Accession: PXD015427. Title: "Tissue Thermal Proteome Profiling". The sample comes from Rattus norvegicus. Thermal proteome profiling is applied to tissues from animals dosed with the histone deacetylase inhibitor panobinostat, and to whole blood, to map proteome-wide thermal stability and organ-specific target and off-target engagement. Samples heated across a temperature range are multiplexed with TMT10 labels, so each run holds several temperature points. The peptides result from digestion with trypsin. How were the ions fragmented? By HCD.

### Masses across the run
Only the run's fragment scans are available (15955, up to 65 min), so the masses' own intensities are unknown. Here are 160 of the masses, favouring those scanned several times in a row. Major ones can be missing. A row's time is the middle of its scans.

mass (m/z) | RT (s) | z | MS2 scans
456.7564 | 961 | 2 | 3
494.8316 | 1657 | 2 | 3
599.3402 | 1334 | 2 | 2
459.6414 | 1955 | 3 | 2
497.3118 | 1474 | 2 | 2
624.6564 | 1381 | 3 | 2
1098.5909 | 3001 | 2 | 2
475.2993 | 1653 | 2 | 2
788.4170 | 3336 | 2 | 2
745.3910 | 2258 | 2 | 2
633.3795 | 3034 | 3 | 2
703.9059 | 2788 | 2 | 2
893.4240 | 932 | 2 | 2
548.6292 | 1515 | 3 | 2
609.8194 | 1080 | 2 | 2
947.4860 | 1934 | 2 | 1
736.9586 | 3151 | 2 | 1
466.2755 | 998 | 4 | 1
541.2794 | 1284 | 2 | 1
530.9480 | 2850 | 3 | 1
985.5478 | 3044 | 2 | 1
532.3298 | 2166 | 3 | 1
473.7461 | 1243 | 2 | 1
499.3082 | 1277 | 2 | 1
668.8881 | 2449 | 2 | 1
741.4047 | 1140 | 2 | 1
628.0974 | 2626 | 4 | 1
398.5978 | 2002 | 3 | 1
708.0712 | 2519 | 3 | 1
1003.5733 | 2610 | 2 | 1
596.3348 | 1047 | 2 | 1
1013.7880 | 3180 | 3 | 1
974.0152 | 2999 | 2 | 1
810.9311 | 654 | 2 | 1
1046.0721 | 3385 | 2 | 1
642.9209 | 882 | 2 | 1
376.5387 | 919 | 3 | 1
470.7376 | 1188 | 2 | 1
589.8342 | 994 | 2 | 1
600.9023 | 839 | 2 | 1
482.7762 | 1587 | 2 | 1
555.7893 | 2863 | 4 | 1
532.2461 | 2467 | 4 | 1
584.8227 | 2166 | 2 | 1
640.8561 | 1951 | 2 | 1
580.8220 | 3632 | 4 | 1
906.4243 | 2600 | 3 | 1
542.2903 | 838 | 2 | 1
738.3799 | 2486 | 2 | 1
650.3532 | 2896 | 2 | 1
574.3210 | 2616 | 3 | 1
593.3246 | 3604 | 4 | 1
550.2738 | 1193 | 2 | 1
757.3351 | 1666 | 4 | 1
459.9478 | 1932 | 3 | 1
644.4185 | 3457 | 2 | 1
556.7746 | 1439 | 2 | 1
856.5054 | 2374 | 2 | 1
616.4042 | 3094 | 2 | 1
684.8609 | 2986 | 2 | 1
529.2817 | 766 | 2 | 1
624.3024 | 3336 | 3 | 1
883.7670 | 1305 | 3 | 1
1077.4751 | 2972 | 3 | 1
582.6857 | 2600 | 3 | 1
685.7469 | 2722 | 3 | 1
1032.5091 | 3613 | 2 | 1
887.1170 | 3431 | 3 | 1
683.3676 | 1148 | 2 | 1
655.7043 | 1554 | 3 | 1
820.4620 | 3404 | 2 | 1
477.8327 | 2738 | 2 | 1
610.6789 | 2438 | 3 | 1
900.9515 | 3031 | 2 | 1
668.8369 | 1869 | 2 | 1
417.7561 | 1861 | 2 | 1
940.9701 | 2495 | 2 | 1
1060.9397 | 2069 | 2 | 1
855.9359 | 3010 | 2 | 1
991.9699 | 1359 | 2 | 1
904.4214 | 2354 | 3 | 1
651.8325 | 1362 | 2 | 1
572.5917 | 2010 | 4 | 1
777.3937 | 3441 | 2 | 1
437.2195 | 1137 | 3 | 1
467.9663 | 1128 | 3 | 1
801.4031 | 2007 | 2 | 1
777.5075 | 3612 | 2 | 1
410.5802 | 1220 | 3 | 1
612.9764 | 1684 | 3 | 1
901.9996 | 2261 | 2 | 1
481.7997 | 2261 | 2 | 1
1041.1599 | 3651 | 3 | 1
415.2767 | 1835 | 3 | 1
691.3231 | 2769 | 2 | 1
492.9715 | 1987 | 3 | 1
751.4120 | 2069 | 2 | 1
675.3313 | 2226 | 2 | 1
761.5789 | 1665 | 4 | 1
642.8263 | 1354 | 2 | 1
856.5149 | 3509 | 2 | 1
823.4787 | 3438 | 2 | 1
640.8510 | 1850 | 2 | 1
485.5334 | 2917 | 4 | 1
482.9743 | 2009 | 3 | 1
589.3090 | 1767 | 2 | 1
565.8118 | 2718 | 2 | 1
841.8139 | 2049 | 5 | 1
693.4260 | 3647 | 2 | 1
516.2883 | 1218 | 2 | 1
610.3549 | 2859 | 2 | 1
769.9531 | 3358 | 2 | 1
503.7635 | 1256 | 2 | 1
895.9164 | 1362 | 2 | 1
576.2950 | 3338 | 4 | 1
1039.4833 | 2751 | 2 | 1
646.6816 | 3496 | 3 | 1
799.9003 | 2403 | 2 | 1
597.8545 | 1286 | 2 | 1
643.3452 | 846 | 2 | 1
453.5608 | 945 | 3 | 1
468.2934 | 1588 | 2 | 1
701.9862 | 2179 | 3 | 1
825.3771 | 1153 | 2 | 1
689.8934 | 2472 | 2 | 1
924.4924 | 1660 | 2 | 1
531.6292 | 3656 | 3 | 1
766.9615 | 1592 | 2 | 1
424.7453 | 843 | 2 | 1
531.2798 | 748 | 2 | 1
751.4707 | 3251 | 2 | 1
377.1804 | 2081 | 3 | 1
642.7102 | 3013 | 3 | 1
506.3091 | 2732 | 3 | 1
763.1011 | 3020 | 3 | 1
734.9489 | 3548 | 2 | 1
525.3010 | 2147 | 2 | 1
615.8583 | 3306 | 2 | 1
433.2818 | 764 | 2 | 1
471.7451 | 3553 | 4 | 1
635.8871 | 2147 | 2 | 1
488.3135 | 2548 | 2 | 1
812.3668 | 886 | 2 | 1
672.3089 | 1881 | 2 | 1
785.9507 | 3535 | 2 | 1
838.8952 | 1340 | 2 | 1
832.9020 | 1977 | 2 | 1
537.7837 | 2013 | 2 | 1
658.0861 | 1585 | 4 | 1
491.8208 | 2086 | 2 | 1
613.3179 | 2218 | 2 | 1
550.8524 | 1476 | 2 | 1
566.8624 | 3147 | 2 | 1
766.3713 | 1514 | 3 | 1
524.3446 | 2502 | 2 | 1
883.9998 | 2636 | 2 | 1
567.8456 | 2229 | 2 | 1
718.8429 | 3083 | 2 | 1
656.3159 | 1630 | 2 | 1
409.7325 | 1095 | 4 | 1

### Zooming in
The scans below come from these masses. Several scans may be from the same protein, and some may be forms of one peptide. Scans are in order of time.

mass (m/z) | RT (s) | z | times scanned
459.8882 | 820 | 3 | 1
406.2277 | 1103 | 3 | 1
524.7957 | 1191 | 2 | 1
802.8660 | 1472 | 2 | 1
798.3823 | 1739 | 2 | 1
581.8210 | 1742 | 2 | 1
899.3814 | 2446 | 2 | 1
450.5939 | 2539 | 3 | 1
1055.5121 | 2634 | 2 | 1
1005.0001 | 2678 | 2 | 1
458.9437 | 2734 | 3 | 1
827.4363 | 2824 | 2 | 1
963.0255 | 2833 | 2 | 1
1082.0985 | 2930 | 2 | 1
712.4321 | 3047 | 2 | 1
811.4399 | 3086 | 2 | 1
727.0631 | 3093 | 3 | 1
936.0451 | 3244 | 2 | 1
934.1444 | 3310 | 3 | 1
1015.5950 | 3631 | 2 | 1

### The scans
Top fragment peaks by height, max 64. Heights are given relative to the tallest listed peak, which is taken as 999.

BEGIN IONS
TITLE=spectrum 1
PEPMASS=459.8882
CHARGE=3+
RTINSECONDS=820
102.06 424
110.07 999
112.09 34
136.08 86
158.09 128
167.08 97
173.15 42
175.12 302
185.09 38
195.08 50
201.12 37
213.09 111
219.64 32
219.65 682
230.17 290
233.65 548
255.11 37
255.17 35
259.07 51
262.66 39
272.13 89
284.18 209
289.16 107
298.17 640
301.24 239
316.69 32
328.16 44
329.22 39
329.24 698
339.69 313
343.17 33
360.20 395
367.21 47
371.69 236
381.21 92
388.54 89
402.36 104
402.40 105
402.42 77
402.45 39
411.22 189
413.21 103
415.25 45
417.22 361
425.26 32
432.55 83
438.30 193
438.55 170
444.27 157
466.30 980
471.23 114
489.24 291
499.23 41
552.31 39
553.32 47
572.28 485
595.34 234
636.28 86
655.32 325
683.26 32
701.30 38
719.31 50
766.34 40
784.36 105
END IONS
Assignment: [+229.1629]-VHEM[+15.9949]M[+15.9949]EANR
Certainty: near certain, 99%
Ions assigned:
- imm(E), 102.06
- imm(H), 110.07
- imm(R-NH3), 112.09
- y1-NH3, 158.09
- y1, 175.12
- tag ion, 230.17
- b2²⁺, 233.65
- y2-NH3, 272.13
- y2, 289.16
- b3²⁺, 298.17
- a1, 301.24
- b1, 329.24
- y3-NH3, 343.17
- y3, 360.20
- b4²⁺, 371.69
- a2, 438.30
- parent-CH4SO³⁺, 438.55
- b2, 466.30
- y4-H2O, 471.23
- y4, 489.24
- y5-CH4SO, 572.28
- b3, 595.34
- y5, 636.28
- y6-CH4SO, 719.31

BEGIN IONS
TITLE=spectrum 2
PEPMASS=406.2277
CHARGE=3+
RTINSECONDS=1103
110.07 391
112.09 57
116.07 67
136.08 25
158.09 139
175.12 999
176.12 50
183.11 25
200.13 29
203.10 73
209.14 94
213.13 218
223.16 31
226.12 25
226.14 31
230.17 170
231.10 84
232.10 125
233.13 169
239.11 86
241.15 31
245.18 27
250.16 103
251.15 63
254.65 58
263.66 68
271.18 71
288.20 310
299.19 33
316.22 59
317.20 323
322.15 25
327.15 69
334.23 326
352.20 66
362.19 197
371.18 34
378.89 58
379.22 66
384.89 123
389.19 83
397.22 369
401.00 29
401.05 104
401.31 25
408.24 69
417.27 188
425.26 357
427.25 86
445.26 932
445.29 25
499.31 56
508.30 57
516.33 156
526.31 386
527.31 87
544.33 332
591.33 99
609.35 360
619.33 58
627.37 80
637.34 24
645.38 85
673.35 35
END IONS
Assignment: [+229.1629]-SQVM[+15.9949]THLR
Certainty: near certain, 99%
Ions assigned:
- imm(H), 110.07
- imm(R-NH3), 112.09
- y1-NH3, 158.09
- y1, 175.12
- y3²⁺, 213.13
- HL-CO internal, 223.16
- tag ion, 230.17
- TH internal, 239.11
- HL internal, 251.15
- y4-H2O²⁺, 254.65
- y4²⁺, 263.66
- y2-NH3, 271.18
- y2, 288.20
- b1, 317.20
- THL internal, 352.20
- parent-CH4SO³⁺, 384.89
- y3-NH3, 408.24
- a2, 417.27
- y3, 425.26
- b2-H2O, 427.25
- b2, 445.26
- y4-H2O, 508.30
- a3, 516.33
- y4, 526.31
- b3-NH3, 527.31
- b3, 544.33
- y5-CH4SO, 609.35
- b4-CH4SO, 627.37
- y5, 673.35

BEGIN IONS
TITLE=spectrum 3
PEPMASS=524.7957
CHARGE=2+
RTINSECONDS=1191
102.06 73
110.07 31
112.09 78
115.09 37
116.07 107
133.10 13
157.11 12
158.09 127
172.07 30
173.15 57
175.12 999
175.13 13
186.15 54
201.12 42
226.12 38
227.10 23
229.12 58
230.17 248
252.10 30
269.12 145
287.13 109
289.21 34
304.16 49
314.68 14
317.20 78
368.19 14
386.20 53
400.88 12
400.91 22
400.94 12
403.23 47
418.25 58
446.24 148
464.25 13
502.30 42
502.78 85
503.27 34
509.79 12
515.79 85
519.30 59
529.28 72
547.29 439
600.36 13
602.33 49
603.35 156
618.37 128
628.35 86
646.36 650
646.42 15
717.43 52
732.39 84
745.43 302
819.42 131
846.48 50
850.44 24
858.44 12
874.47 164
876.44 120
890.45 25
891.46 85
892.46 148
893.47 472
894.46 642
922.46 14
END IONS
Assignment: [+229.1629]-SETVVER
Certainty: near certain, 99%
Ions assigned:
- imm(E), 102.06
- imm(R-NH3), 112.09
- y1-H2O, 157.11
- y1-NH3, 158.09
- y1, 175.12
- TV internal, 201.12
- VE internal, 229.12
- tag ion, 230.17
- y2-NH3, 287.13
- a1, 289.21
- y2, 304.16
- b1, 317.20
- y3-NH3, 386.20
- y3, 403.23
- a2, 418.25
- b2, 446.24
- y4, 502.30
- parent-H2O²⁺, 515.79
- a3, 519.30
- b3-H2O, 529.28
- b3, 547.29
- y5, 603.35
- a4, 618.37
- b4-H2O, 628.35
- b4, 646.36
- a5, 717.43
- y6, 732.39
- b5, 745.43
- a6, 846.48
- b6, 874.47

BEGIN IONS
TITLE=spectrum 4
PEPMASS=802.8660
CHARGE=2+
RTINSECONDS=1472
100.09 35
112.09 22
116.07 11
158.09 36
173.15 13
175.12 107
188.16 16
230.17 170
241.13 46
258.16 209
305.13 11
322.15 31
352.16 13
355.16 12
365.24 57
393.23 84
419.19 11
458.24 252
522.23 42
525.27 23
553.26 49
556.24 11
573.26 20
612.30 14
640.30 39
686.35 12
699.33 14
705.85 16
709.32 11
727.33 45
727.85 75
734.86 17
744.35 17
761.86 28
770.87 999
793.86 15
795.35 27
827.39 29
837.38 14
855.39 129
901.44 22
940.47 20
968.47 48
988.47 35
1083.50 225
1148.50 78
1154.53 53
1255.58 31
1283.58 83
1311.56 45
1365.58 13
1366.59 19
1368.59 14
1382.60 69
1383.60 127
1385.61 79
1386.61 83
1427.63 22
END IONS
Assignment: [+229.1629]-YC[+57.0215]SSQIDAEM[+15.9949]R
Certainty: near certain, 99%
Ions assigned:
- imm(R-NH3), 112.09
- y1-NH3, 158.09
- y1, 175.12
- tag ion, 230.17
- y2-CH4SO, 258.16
- y2-NH3, 305.13
- y2, 322.15
- a1, 365.24
- b1, 393.23
- y4-CH4SO, 458.24
- y4, 522.23
- a2, 525.27
- b2, 553.26
- y5-CH4SO, 573.26
- a3, 612.30
- b3, 640.30
- y6-CH4SO, 686.35
- a4, 699.33
- b4-H2O, 709.32
- b4, 727.33
- parent-CH4SO²⁺, 770.87
- parent-H2O²⁺, 793.86
- a5, 827.39
- b5-H2O, 837.38
- b5, 855.39
- y8-CH4SO, 901.44
- a6, 940.47
- b6, 968.47
- y9-CH4SO, 988.47
- b7, 1083.50
- y10-CH4SO, 1148.50
- b8, 1154.53
- a9, 1255.58
- b9, 1283.58

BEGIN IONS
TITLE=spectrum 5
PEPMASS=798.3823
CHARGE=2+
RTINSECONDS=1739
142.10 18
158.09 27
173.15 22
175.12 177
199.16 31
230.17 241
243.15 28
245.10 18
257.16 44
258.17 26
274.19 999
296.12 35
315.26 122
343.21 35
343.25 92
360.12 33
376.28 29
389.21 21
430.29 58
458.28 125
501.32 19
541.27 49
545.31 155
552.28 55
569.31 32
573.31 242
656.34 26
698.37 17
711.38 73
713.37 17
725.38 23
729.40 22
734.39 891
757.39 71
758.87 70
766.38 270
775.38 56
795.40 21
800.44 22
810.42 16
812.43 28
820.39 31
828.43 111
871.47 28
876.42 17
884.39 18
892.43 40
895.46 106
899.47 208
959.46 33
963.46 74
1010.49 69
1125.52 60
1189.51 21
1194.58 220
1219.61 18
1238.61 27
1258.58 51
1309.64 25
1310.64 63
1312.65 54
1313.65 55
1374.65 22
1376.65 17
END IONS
Assignment: [+229.1629]-IDDM[+15.9949]TAAPM[+15.9949]DVR
Certainty: near certain, 99%
Ions assigned:
- y1-NH3, 158.09
- y1, 175.12
- tag ion, 230.17
- y2-NH3, 257.16
- y2, 274.19
- a1, 315.26
- b1, 343.25
- PM[+15.9949]D internal, 360.12
- y3, 389.21
- a2, 430.29
- b2, 458.28
- a3, 545.31
- y5-CH4SO, 569.31
- b3, 573.31
- b4-CH4SO, 656.34
- y7-CH4SO, 711.38
- b5-CH4SO, 757.39
- parent-CH4SO²⁺, 766.38
- y7, 775.38
- y8-CH4SO, 812.43
- b6-CH4SO, 828.43
- y8, 876.42
- b6, 892.43
- b7-CH4SO, 899.47
- y9-CH4SO, 959.46
- b7, 963.46
- y11-CH4SO, 1189.51
- b10-CH4SO, 1258.58

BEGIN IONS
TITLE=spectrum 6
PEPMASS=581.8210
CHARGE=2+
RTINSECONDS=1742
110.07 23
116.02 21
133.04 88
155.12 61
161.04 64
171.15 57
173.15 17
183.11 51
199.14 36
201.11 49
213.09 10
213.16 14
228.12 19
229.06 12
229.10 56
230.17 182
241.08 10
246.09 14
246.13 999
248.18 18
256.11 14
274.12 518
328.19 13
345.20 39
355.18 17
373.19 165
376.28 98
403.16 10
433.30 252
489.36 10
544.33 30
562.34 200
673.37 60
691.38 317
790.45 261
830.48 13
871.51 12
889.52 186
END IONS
Assignment: C[+57.0215]IVVEEGK[+229.1629]
Certainty: near certain, 99%
Ions assigned:
- a1, 133.04
- VV-CO internal, 171.15
- VV internal, 199.14
- IV internal, 213.16
- tag ion, 230.17
- a2, 246.13
- b2-H2O, 256.11
- b2, 274.12
- VVE internal, 328.19
- a3, 345.20
- b3-H2O, 355.18
- b3, 373.19
- y1, 376.28
- y2, 433.30
- y3-H2O, 544.33
- y3, 562.34
- y4-H2O, 673.37
- y4, 691.38
- y5, 790.45
- y6-H2O, 871.51
- y6, 889.52

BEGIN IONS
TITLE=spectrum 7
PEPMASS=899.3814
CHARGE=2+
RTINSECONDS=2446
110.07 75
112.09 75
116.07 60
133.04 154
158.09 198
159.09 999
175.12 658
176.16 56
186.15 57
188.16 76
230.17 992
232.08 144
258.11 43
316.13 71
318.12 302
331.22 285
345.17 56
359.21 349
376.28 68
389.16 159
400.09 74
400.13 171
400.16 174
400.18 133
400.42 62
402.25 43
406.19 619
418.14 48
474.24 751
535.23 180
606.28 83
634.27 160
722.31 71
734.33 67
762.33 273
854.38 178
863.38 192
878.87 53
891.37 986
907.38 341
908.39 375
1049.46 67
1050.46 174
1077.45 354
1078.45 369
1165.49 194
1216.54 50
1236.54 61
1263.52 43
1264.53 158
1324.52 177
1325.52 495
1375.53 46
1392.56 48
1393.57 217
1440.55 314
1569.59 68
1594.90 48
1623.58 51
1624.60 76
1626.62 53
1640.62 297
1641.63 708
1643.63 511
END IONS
Assignment: [+229.1629]-EDC[+57.0215]QEWWEAC[+57.0215]R
Certainty: near certain, 99%
Ions assigned:
- imm(R-NH3), 112.09
- imm(C(cam)), 133.04
- y1-NH3, 158.09
- imm(W), 159.09
- y1, 175.12
- tag ion, 230.17
- AC[+57.0215] internal, 232.08
- QE internal, 258.11
- EW internal, 316.13
- y2-NH3, 318.12
- a1, 331.22
- b1, 359.21
- y3-NH3, 389.16
- y3, 406.19
- C[+57.0215]QE internal, 418.14
- b2, 474.24
- y4, 535.23
- a3, 606.28
- b3, 634.27
- a4, 734.33
- b4, 762.33
- a5, 863.38
- b5, 891.37
- y6, 907.38
- y6+i, 908.39
- a6, 1049.46
- b6, 1077.45
- b6+i, 1078.45
- b7, 1263.52
- y9, 1324.52
- b8-NH3, 1375.53
- b8, 1392.56

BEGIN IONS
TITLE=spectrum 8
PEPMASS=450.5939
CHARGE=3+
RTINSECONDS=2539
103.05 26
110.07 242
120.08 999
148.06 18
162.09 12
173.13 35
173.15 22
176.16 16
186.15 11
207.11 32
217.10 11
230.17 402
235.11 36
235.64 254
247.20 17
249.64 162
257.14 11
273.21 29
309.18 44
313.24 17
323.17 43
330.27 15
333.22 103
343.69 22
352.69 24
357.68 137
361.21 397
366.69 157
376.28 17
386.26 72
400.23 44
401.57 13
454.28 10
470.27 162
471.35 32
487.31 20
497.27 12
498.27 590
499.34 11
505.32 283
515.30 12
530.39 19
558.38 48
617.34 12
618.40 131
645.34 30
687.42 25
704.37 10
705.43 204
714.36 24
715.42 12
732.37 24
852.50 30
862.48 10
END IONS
Assignment: [+229.1629]-MHFSLK[+229.1629]E
Certainty: near certain, 99%
Ions assigned:
- imm(H), 110.07
- imm(F), 120.08
- y1, 148.06
- FS-CO internal, 207.11
- FS-H2O internal, 217.10
- tag ion, 230.17
- FS internal, 235.11
- b2²⁺, 249.64
- b3²⁺, 323.17
- a1, 333.22
- b4-H2O²⁺, 357.68
- b1, 361.21
- b4²⁺, 366.69
- a2, 470.27
- LK[+229.1629] internal, 471.35
- y2-H2O, 487.31
- b2, 498.27
- y2, 505.32
- SLK[+229.1629] internal, 558.38
- a3, 617.34
- y3, 618.40
- b3, 645.34
- y4-H2O, 687.42
- a4, 704.37
- y4, 705.43
- b4-H2O, 714.36
- b4, 732.37
- y5, 852.50

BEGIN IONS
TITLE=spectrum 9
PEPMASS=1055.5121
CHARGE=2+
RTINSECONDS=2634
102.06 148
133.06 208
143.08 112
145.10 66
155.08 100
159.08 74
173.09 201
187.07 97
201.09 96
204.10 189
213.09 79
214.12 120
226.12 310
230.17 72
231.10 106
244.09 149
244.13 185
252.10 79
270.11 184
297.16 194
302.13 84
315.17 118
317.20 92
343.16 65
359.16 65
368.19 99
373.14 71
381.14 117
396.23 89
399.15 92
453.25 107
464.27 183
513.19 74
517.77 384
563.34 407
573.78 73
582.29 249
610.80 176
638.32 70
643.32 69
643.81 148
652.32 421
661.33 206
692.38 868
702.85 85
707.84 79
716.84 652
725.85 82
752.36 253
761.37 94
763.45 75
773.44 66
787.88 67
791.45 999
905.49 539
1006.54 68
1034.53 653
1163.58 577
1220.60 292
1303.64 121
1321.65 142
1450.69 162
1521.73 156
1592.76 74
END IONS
Assignment: [+229.1629]-SFVEVNEEGTEAAAATAAN
Certainty: near certain, 99%
Ions assigned:
- imm(E), 102.06
- y1, 133.06
- AA internal, 143.08
- AT-CO internal, 145.10
- AT-H2O internal, 155.08
- GT internal, 159.08
- AT internal, 173.09
- y2-NH3, 187.07
- EA internal, 201.09
- y2, 204.10
- TE-H2O internal, 213.09
- VN internal, 214.12
- AAT-H2O internal, 226.12
- tag ion, 230.17
- TE internal, 231.10
- NE internal, 244.09
- AAT internal, 244.13
- TEA internal, 302.13
- AAAT internal, 315.17
- b1, 317.20
- EVN internal, 343.16
- y4-NH3, 359.16
- NEE internal, 373.14
- b2, 464.27
- b3, 563.34
- b4, 692.38
- a5, 763.45
- b5-H2O, 773.44
- b5, 791.45
- b6, 905.49
- a7, 1006.54
- b7, 1034.53
- b8, 1163.58
- b9, 1220.60
- b10-H2O, 1303.64
- b10, 1321.65
- b11, 1450.69
- b12, 1521.73
- b13, 1592.76

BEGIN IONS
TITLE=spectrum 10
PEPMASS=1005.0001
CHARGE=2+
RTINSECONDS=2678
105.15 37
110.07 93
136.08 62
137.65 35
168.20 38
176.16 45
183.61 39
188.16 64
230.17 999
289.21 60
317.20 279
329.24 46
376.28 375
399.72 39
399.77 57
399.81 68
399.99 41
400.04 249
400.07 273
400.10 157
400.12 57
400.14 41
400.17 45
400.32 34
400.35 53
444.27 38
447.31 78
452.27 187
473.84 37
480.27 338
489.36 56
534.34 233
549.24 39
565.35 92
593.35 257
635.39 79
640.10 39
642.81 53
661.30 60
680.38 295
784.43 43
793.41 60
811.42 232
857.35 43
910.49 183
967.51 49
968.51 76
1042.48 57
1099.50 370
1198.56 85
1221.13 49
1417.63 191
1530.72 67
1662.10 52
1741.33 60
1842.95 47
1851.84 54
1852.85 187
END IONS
Assignment: [+229.1629]-SYLSMVGSC[+57.0215]C[+57.0215]TSAK[+229.1629]
Certainty: near certain, 99%
Ions assigned:
- imm(Y), 136.08
- tag ion, 230.17
- a1, 289.21
- b1, 317.20
- y1, 376.28
- y2, 447.31
- a2, 452.27
- b2, 480.27
- y3, 534.34
- a3, 565.35
- b3, 593.35
- y4, 635.39
- b4, 680.38
- b5-H2O, 793.41
- b5, 811.42
- b6, 910.49
- b7, 967.51
- y7, 1042.48
- y8, 1099.50
- y9, 1198.56

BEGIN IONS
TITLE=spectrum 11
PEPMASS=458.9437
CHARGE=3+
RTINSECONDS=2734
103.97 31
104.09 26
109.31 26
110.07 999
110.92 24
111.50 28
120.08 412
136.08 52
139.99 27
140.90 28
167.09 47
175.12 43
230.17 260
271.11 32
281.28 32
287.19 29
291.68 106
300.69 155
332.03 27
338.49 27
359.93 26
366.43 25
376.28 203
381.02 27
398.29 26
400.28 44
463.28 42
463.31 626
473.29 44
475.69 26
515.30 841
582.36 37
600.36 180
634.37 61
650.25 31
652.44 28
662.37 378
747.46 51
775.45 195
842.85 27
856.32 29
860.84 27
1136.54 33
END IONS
Assignment: [+229.1629]-GLDFLHSK[+229.1629]
Certainty: near certain, 98%
Ions assigned:
- imm(H), 110.07
- imm(F), 120.08
- tag ion, 230.17
- b1, 287.19
- y3-H2O²⁺, 291.68
- y3²⁺, 300.69
- y1, 376.28
- b2, 400.28
- y2, 463.31
- b3, 515.30
- y3-H2O, 582.36
- y3, 600.36
- a4, 634.37
- b4, 662.37
- a5, 747.46
- b5, 775.45

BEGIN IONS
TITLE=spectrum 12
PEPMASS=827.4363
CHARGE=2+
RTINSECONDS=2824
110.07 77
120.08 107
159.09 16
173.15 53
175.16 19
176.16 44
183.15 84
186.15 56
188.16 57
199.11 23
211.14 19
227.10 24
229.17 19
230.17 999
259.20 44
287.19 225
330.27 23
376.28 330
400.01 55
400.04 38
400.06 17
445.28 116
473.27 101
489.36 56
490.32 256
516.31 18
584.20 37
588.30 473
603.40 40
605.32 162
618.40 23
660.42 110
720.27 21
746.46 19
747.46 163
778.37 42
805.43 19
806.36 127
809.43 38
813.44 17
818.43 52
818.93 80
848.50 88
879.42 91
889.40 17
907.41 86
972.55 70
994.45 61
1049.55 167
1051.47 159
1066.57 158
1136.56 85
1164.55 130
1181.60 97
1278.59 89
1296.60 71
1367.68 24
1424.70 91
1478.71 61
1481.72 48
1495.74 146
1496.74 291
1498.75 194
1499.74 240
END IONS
Assignment: [+229.1629]-GWDW[+31.9898]TSGINK[+229.1629]
Certainty: very likely, 90%
Ions assigned:
- imm(W), 159.09
- tag ion, 230.17
- a1, 259.20
- b1, 287.19
- y1, 376.28
- a2, 445.28
- b2, 473.27
- y2, 490.32
- b3, 588.30
- y3, 603.40
- y4, 660.42
- y5, 747.46
- a4, 778.37
- b4, 806.36
- parent-H2O²⁺, 818.43
- parent-NH3²⁺, 818.93
- y6, 848.50
- a5, 879.42
- b5-H2O, 889.40
- b5, 907.41
- b6, 994.45
- y7-NH3, 1049.55
- b7, 1051.47
- y7, 1066.57
- a8, 1136.56
- b8, 1164.55
- y8, 1181.60
- b9, 1278.59
- y9, 1367.68

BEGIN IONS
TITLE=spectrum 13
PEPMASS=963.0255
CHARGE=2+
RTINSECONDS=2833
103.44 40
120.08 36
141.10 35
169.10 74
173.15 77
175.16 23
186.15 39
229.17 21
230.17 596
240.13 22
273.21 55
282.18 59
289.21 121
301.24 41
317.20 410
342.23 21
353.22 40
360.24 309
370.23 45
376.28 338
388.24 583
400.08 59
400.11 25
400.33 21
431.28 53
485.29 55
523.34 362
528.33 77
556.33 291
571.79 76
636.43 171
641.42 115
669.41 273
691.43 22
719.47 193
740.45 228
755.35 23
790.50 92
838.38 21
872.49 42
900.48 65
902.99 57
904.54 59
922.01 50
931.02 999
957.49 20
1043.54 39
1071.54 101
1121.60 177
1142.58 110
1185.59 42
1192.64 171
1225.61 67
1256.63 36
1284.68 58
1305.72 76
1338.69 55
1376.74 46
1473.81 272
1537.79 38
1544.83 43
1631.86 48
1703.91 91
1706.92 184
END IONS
Assignment: [+229.1629]-SAPALAC[+57.0215]GNAM[+15.9949]IFK[+229.1629]
Certainty: near certain, 99%
Ions assigned:
- imm(F), 120.08
- AP-CO internal, 141.10
- AP internal, 169.10
- tag ion, 230.17
- APA internal, 240.13
- PAL internal, 282.18
- a1, 289.21
- b1, 317.20
- APAL internal, 353.22
- a2, 360.24
- b2-H2O, 370.23
- y1, 376.28
- b2, 388.24
- b3, 485.29
- y2, 523.34
- a4, 528.33
- b4, 556.33
- y3, 636.43
- a5, 641.42
- b5, 669.41
- y4-CH4SO, 719.47
- b6, 740.45
- y5-CH4SO, 790.50
- a7, 872.49
- b7, 900.48
- y6-CH4SO, 904.54
- parent-CH4SO²⁺, 931.02
- b8, 957.49
- b9, 1071.54
- y8-CH4SO, 1121.60
- b10, 1142.58
- y8, 1185.59
- y9-CH4SO, 1192.64
- b11-CH4SO, 1225.61
- y9, 1256.63
- y10-CH4SO, 1305.72
- y12-CH4SO, 1473.81
- y12, 1537.79

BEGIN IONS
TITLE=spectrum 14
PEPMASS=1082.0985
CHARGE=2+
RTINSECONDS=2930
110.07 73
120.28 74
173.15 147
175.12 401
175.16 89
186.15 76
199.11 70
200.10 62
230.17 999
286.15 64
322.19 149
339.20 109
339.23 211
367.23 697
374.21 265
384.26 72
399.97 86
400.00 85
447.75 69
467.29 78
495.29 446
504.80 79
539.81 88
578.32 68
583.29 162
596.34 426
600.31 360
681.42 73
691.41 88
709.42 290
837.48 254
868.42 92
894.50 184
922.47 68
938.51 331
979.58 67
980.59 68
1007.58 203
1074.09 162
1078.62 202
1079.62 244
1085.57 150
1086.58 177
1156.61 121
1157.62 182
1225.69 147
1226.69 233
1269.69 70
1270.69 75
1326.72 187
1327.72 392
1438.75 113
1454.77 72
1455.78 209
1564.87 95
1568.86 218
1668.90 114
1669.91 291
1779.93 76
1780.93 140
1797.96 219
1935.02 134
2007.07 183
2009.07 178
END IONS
Assignment: [+229.1629]-HQTLQGLAFPLQPEAQR
Certainty: near certain, 99%
Ions assigned:
- imm(H), 110.07
- y1, 175.12
- AQ internal, 200.10
- tag ion, 230.17
- y2-NH3, 286.15
- PLQ internal, 339.20
- a1, 339.23
- b1, 367.23
- y3, 374.21
- a2, 467.29
- b2, 495.29
- b8²⁺, 539.81
- b3-H2O, 578.32
- y5-NH3, 583.29
- b3, 596.34
- y5, 600.31
- a4, 681.42
- b4-H2O, 691.41
- b4, 709.42
- b5, 837.48
- b6, 894.50
- y8, 938.51
- a7, 979.58
- a7+i, 980.59
- b7, 1007.58
- b8, 1078.62
- b8+i, 1079.62
- y9, 1085.57
- y9+i, 1086.58
- y10, 1156.61
- b9, 1225.69
- y11, 1269.69
- y11+i, 1270.69
- y12, 1326.72
- y13, 1454.77
- y15, 1668.90
- y16-NH3, 1779.93
- y16-NH3+i, 1780.93

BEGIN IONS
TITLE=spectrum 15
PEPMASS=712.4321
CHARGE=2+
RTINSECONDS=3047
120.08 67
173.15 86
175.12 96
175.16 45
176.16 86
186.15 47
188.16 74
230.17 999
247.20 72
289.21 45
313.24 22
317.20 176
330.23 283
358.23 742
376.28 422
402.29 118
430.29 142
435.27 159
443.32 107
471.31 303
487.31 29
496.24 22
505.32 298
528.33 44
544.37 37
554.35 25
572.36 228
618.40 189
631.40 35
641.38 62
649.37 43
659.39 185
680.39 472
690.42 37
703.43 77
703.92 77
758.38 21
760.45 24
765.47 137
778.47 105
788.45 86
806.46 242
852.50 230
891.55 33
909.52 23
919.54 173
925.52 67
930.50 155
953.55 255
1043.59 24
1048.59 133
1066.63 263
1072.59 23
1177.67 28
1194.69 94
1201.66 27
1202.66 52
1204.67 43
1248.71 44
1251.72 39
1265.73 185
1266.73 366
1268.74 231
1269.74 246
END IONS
Assignment: [+229.1629]-QLTSFIEK[+229.1629]
Certainty: near certain, 99%
Ions assigned:
- imm(F), 120.08
- tag ion, 230.17
- a1, 330.23
- b1, 358.23
- y1, 376.28
- a2, 443.32
- b2, 471.31
- y2-H2O, 487.31
- y2, 505.32
- a3, 544.37
- b3-H2O, 554.35
- b3, 572.36
- y3, 618.40
- a4, 631.40
- b4-H2O, 641.38
- b4, 659.39
- parent-H2O²⁺, 703.43
- parent-NH3²⁺, 703.92
- y4, 765.47
- a5, 778.47
- b5-H2O, 788.45
- b5, 806.46
- y5, 852.50
- a6, 891.55
- b6, 919.54
- y6, 953.55
- b7, 1048.59
- y7, 1066.63

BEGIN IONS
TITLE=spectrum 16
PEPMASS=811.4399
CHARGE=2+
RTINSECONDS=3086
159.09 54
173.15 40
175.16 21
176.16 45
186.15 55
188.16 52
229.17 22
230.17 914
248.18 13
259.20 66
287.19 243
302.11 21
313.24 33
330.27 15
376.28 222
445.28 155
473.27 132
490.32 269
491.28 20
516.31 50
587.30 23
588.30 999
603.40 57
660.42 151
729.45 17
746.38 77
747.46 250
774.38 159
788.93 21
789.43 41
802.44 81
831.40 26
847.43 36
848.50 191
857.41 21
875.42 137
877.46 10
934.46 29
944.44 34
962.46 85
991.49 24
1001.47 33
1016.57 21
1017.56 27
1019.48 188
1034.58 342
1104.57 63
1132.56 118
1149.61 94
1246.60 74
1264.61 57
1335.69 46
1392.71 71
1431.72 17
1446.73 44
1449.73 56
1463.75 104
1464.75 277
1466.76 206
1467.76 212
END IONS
Against scan 12, the neutral mass is about 31.99 Da lighter. Recurring here: scan 12's b2, b3, y1, y2, y3, y4, y5 and y6. Moved by the same mass: that scan's b4 to 774.38, b5 to 875.42, b6 to 962.46, b7 to 1019.48, b8 to 1132.56.
Assignment: [+229.1629]-GWDWTSGINK[+229.1629]
Certainty: near certain, 99%
Ions assigned:
- imm(W), 159.09
- tag ion, 230.17
- a1, 259.20
- b1, 287.19
- WD internal, 302.11
- y1, 376.28
- a2, 445.28
- b2, 473.27
- y2, 490.32
- b3, 588.30
- y3, 603.40
- y4, 660.42
- y5-H2O, 729.45
- a4, 746.38
- y5, 747.46
- b4, 774.38
- parent-H2O²⁺, 802.44
- a5, 847.43
- y6, 848.50
- b5-H2O, 857.41
- b5, 875.42
- a6, 934.46
- b6-H2O, 944.44
- b6, 962.46
- a7, 991.49
- b7-H2O, 1001.47
- y7-H2O, 1016.57
- y7-NH3, 1017.56
- b7, 1019.48
- y7, 1034.58
- a8, 1104.57
- b8, 1132.56
- y8, 1149.61
- b9, 1246.60
- y9, 1335.69

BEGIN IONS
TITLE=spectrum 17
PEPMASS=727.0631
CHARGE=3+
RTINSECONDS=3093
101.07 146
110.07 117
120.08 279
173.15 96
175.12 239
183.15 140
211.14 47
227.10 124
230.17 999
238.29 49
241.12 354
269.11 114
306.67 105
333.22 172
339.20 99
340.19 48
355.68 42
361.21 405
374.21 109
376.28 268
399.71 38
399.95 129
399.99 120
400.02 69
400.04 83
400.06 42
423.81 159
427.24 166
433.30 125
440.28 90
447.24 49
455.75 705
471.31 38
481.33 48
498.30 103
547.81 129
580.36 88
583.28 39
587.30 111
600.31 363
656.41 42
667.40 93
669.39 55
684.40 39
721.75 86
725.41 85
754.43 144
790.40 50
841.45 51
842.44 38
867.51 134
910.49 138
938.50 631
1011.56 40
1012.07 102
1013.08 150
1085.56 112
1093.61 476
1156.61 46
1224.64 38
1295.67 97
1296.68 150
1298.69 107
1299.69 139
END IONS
Relative to scan 14, this peptide measures about 15.99 Da heavier. The peaks in common include that scan's y1, y3, y5, y8 and y10. Moved by the same mass, divided by the ion's charge: scan 14's b4 to 725.41, b6 to 910.49, b8²⁺ to 547.81.
Assignment: [+229.1629]-H[+15.9949]QTLQGLAFPLQPEAQR
Certainty: likely, 70%
Ions assigned:
- imm(Q), 101.07
- imm(H), 110.07
- imm(F), 120.08
- y1, 175.12
- tag ion, 230.17
- b3²⁺, 306.67
- PLQ internal, 339.20
- y6-H2O²⁺, 355.68
- y3, 374.21
- b5²⁺, 427.24
- b6-NH3²⁺, 447.24
- b6²⁺, 455.75
- b8²⁺, 547.81
- y5-NH3, 583.28
- y5, 600.31
- b4, 725.41
- y7, 841.45
- b6, 910.49
- y8, 938.50
- y10, 1156.61

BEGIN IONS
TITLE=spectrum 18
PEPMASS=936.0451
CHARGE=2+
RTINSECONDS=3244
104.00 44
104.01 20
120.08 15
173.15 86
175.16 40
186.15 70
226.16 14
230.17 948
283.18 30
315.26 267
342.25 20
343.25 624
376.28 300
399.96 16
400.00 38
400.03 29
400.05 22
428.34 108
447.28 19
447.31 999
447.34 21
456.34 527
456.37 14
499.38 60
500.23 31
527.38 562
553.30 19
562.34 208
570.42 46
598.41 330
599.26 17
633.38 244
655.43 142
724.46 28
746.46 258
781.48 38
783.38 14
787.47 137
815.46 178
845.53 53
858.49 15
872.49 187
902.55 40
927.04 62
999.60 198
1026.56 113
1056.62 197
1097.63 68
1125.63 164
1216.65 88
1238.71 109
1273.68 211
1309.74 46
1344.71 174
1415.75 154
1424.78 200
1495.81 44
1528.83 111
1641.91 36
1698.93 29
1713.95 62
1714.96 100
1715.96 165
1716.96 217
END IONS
Assignment: [+229.1629]-LLAAGC[+57.0215]GPGVLADAK[+229.1629]
Certainty: near certain, 99%
Ions assigned:
- tag ion, 230.17
- a1, 315.26
- b1, 343.25
- y1, 376.28
- a2, 428.34
- y2, 447.31
- b2, 456.34
- a3, 499.38
- b3, 527.38
- PGVLAD internal, 553.30
- y3, 562.34
- a4, 570.42
- b4, 598.41
- y4, 633.38
- b5, 655.43
- y5, 746.46
- a6, 787.47
- b6, 815.46
- y6, 845.53
- b7, 872.49
- y7, 902.55
- parent-H2O²⁺, 927.04
- y8, 999.60
- b9, 1026.56
- y9, 1056.62
- a10, 1097.63
- b10, 1125.63
- y10, 1216.65
- b11, 1238.71
- y11, 1273.68
- b12, 1309.74
- y12, 1344.71
- y13, 1415.75
- b13, 1424.78
- b14, 1495.81
- y14, 1528.83

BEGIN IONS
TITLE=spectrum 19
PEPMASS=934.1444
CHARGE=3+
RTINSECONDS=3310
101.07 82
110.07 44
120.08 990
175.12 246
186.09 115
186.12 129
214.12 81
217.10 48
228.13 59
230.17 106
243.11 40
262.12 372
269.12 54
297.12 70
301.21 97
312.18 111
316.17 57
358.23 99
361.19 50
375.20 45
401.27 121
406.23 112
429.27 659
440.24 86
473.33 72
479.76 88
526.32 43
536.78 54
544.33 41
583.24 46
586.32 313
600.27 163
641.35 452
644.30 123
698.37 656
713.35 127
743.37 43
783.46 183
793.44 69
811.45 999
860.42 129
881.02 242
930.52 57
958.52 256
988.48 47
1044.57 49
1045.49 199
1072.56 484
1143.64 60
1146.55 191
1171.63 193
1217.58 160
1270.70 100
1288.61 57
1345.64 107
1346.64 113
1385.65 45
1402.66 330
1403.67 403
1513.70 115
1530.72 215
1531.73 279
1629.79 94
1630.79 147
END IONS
Assignment: [+229.1629]-AGAPN[+0.9840]GLFNVVQGGAATGQFLC[+57.0215]QHR
Certainty: near certain, 99%
Ions assigned:
- imm(Q), 101.07
- imm(H), 110.07
- imm(F), 120.08
- y1, 175.12
- QG internal, 186.09
- NV-CO internal, 186.12
- NV internal, 214.12
- VQ internal, 228.13
- tag ion, 230.17
- QGG internal, 243.11
- FN internal, 262.12
- b1, 301.21
- y2, 312.18
- b2, 358.23
- FNV internal, 361.19
- LFN internal, 375.20
- a3, 401.27
- b3, 429.27
- y3, 440.24
- b4, 526.32
- y4-NH3, 583.24
- y4, 600.27
- b5, 641.35
- PN[+0.9840]GLFN internal, 644.30
- b6, 698.37
- y5, 713.35
- a7, 783.46
- b7-H2O, 793.44
- b7, 811.45
- y6, 860.42
- a8, 930.52
- b8, 958.52
- y7, 988.48
- a9, 1044.57
- y8, 1045.49
- b9, 1072.56
- a10, 1143.64
- y9, 1146.55
- b10, 1171.63
- y10, 1217.58
- b11, 1270.70
- y12, 1345.64
- y12+i, 1346.64
- y13-NH3, 1385.65
- y13, 1402.66
- y13+i, 1403.67
- y14-NH3, 1513.70
- y14, 1530.72
- y14+i, 1531.73
- y15, 1629.79
- y15+i, 1630.79

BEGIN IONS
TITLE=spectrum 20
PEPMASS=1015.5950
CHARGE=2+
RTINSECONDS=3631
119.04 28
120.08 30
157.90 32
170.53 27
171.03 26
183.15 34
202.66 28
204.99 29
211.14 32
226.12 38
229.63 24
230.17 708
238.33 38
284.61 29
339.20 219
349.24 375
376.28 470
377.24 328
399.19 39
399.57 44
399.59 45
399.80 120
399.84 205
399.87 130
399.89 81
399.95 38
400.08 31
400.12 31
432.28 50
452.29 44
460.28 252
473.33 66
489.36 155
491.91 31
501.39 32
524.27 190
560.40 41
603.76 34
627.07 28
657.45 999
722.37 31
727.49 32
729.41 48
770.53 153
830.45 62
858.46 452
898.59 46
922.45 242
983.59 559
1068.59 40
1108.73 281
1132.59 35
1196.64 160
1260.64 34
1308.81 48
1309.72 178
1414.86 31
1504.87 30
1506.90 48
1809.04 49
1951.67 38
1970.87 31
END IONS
Assignment: [+229.1629]-FM[+15.9949]PTAEPLQLPAIK[+229.1629]
Certainty: near certain, 99%
Ions assigned:
- imm(F), 120.08
- PL-CO internal, 183.15
- PL internal, 211.14
- tag ion, 230.17
- PLQ internal, 339.20
- a1, 349.24
- y1, 376.28
- b1, 377.24
- PTAE internal, 399.19
- PLQL internal, 452.29
- b2-CH4SO, 460.28
- y2, 489.36
- b2, 524.27
- y3, 560.40
- y4, 657.45
- b4, 722.37
- y5, 770.53
- b6-CH4SO, 858.46
- y6, 898.59
- b6, 922.45
- parent-CH4SO²⁺, 983.59
- b8-CH4SO, 1068.59
- y8, 1108.73
- b8, 1132.59
- b9-CH4SO, 1196.64
- b9, 1260.64
- y10, 1308.81
- y12, 1506.90

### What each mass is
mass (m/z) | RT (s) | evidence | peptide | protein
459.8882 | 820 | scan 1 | [+229.1629]-VHEM[+15.9949]M[+15.9949]EANR | Plxnb2
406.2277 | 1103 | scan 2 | [+229.1629]-SQVM[+15.9949]THLR | App
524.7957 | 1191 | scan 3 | [+229.1629]-SETVVER | Plxnb2
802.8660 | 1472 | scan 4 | [+229.1629]-YC[+57.0215]SSQIDAEM[+15.9949]R | Gc
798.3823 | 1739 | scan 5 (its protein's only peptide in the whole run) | [+229.1629]-IDDM[+15.9949]TAAPM[+15.9949]DVR | Rpa2 (rests on one peptide)
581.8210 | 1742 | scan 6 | C[+57.0215]IVVEEGK[+229.1629] | Dstn
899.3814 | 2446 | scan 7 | [+229.1629]-EDC[+57.0215]QEWWEAC[+57.0215]R | Folr2
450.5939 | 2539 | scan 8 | [+229.1629]-MHFSLK[+229.1629]E | Gtf2f1
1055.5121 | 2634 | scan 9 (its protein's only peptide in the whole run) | [+229.1629]-SFVEVNEEGTEAAAATAAN | Serpinb6b (rests on one peptide)
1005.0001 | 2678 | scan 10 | [+229.1629]-SYLSMVGSC[+57.0215]C[+57.0215]TSAK[+229.1629] | Gc
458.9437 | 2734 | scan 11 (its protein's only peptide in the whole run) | [+229.1629]-GLDFLHSK[+229.1629] | Map3k8 (rests on one peptide)
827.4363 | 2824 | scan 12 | [+229.1629]-GWDW[+31.9898]TSGINK[+229.1629] | Folr2
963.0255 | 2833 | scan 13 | [+229.1629]-SAPALAC[+57.0215]GNAM[+15.9949]IFK[+229.1629] | Aldh9a1
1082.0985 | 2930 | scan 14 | [+229.1629]-HQTLQGLAFPLQPEAQR | Twf2
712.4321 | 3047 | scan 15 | [+229.1629]-QLTSFIEK[+229.1629] | Gc
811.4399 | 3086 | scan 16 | [+229.1629]-GWDWTSGINK[+229.1629] | Folr2
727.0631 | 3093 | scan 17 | [+229.1629]-H[+15.9949]QTLQGLAFPLQPEAQR (uncertain) | Twf2, if the peptide is right
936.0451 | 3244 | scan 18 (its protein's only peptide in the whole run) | [+229.1629]-LLAAGC[+57.0215]GPGVLADAK[+229.1629] | Phaf1 (rests on one peptide)
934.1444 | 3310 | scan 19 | [+229.1629]-AGAPN[+0.9840]GLFNVVQGGAATGQFLC[+57.0215]QHR | Aldh9a1
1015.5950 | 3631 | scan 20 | [+229.1629]-FM[+15.9949]PTAEPLQLPAIK[+229.1629] | Gc

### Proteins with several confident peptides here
- Scans 1 and 3: 2 peptides of Plexin-B2 (Plxnb2, A6K7K6). These scans cover residues 320-328 and 1396-1402 of its 1841 residues.
- Scans 4, 10, 15 and 20: 4 peptides of Vitamin D-binding protein (Gc, P04276). These scans cover residues 181-194, 314-327, 395-402 and 461-471 of its 476 residues.
- Scans 7, 12 and 16: 2 peptides of Folate receptor 2 (Fetal) (Predicted), isoform CRA_a (Folr2, A6I6W6). These scans cover residues 130-140 and 152-161 of its 252 residues.
- Scans 13 and 19: 2 peptides of 4-trimethylaminobutyraldehyde dehydrogenase (Aldh9a1, Q9JLJ3). These scans cover residues 167-180 and 199-223 of its 494 residues.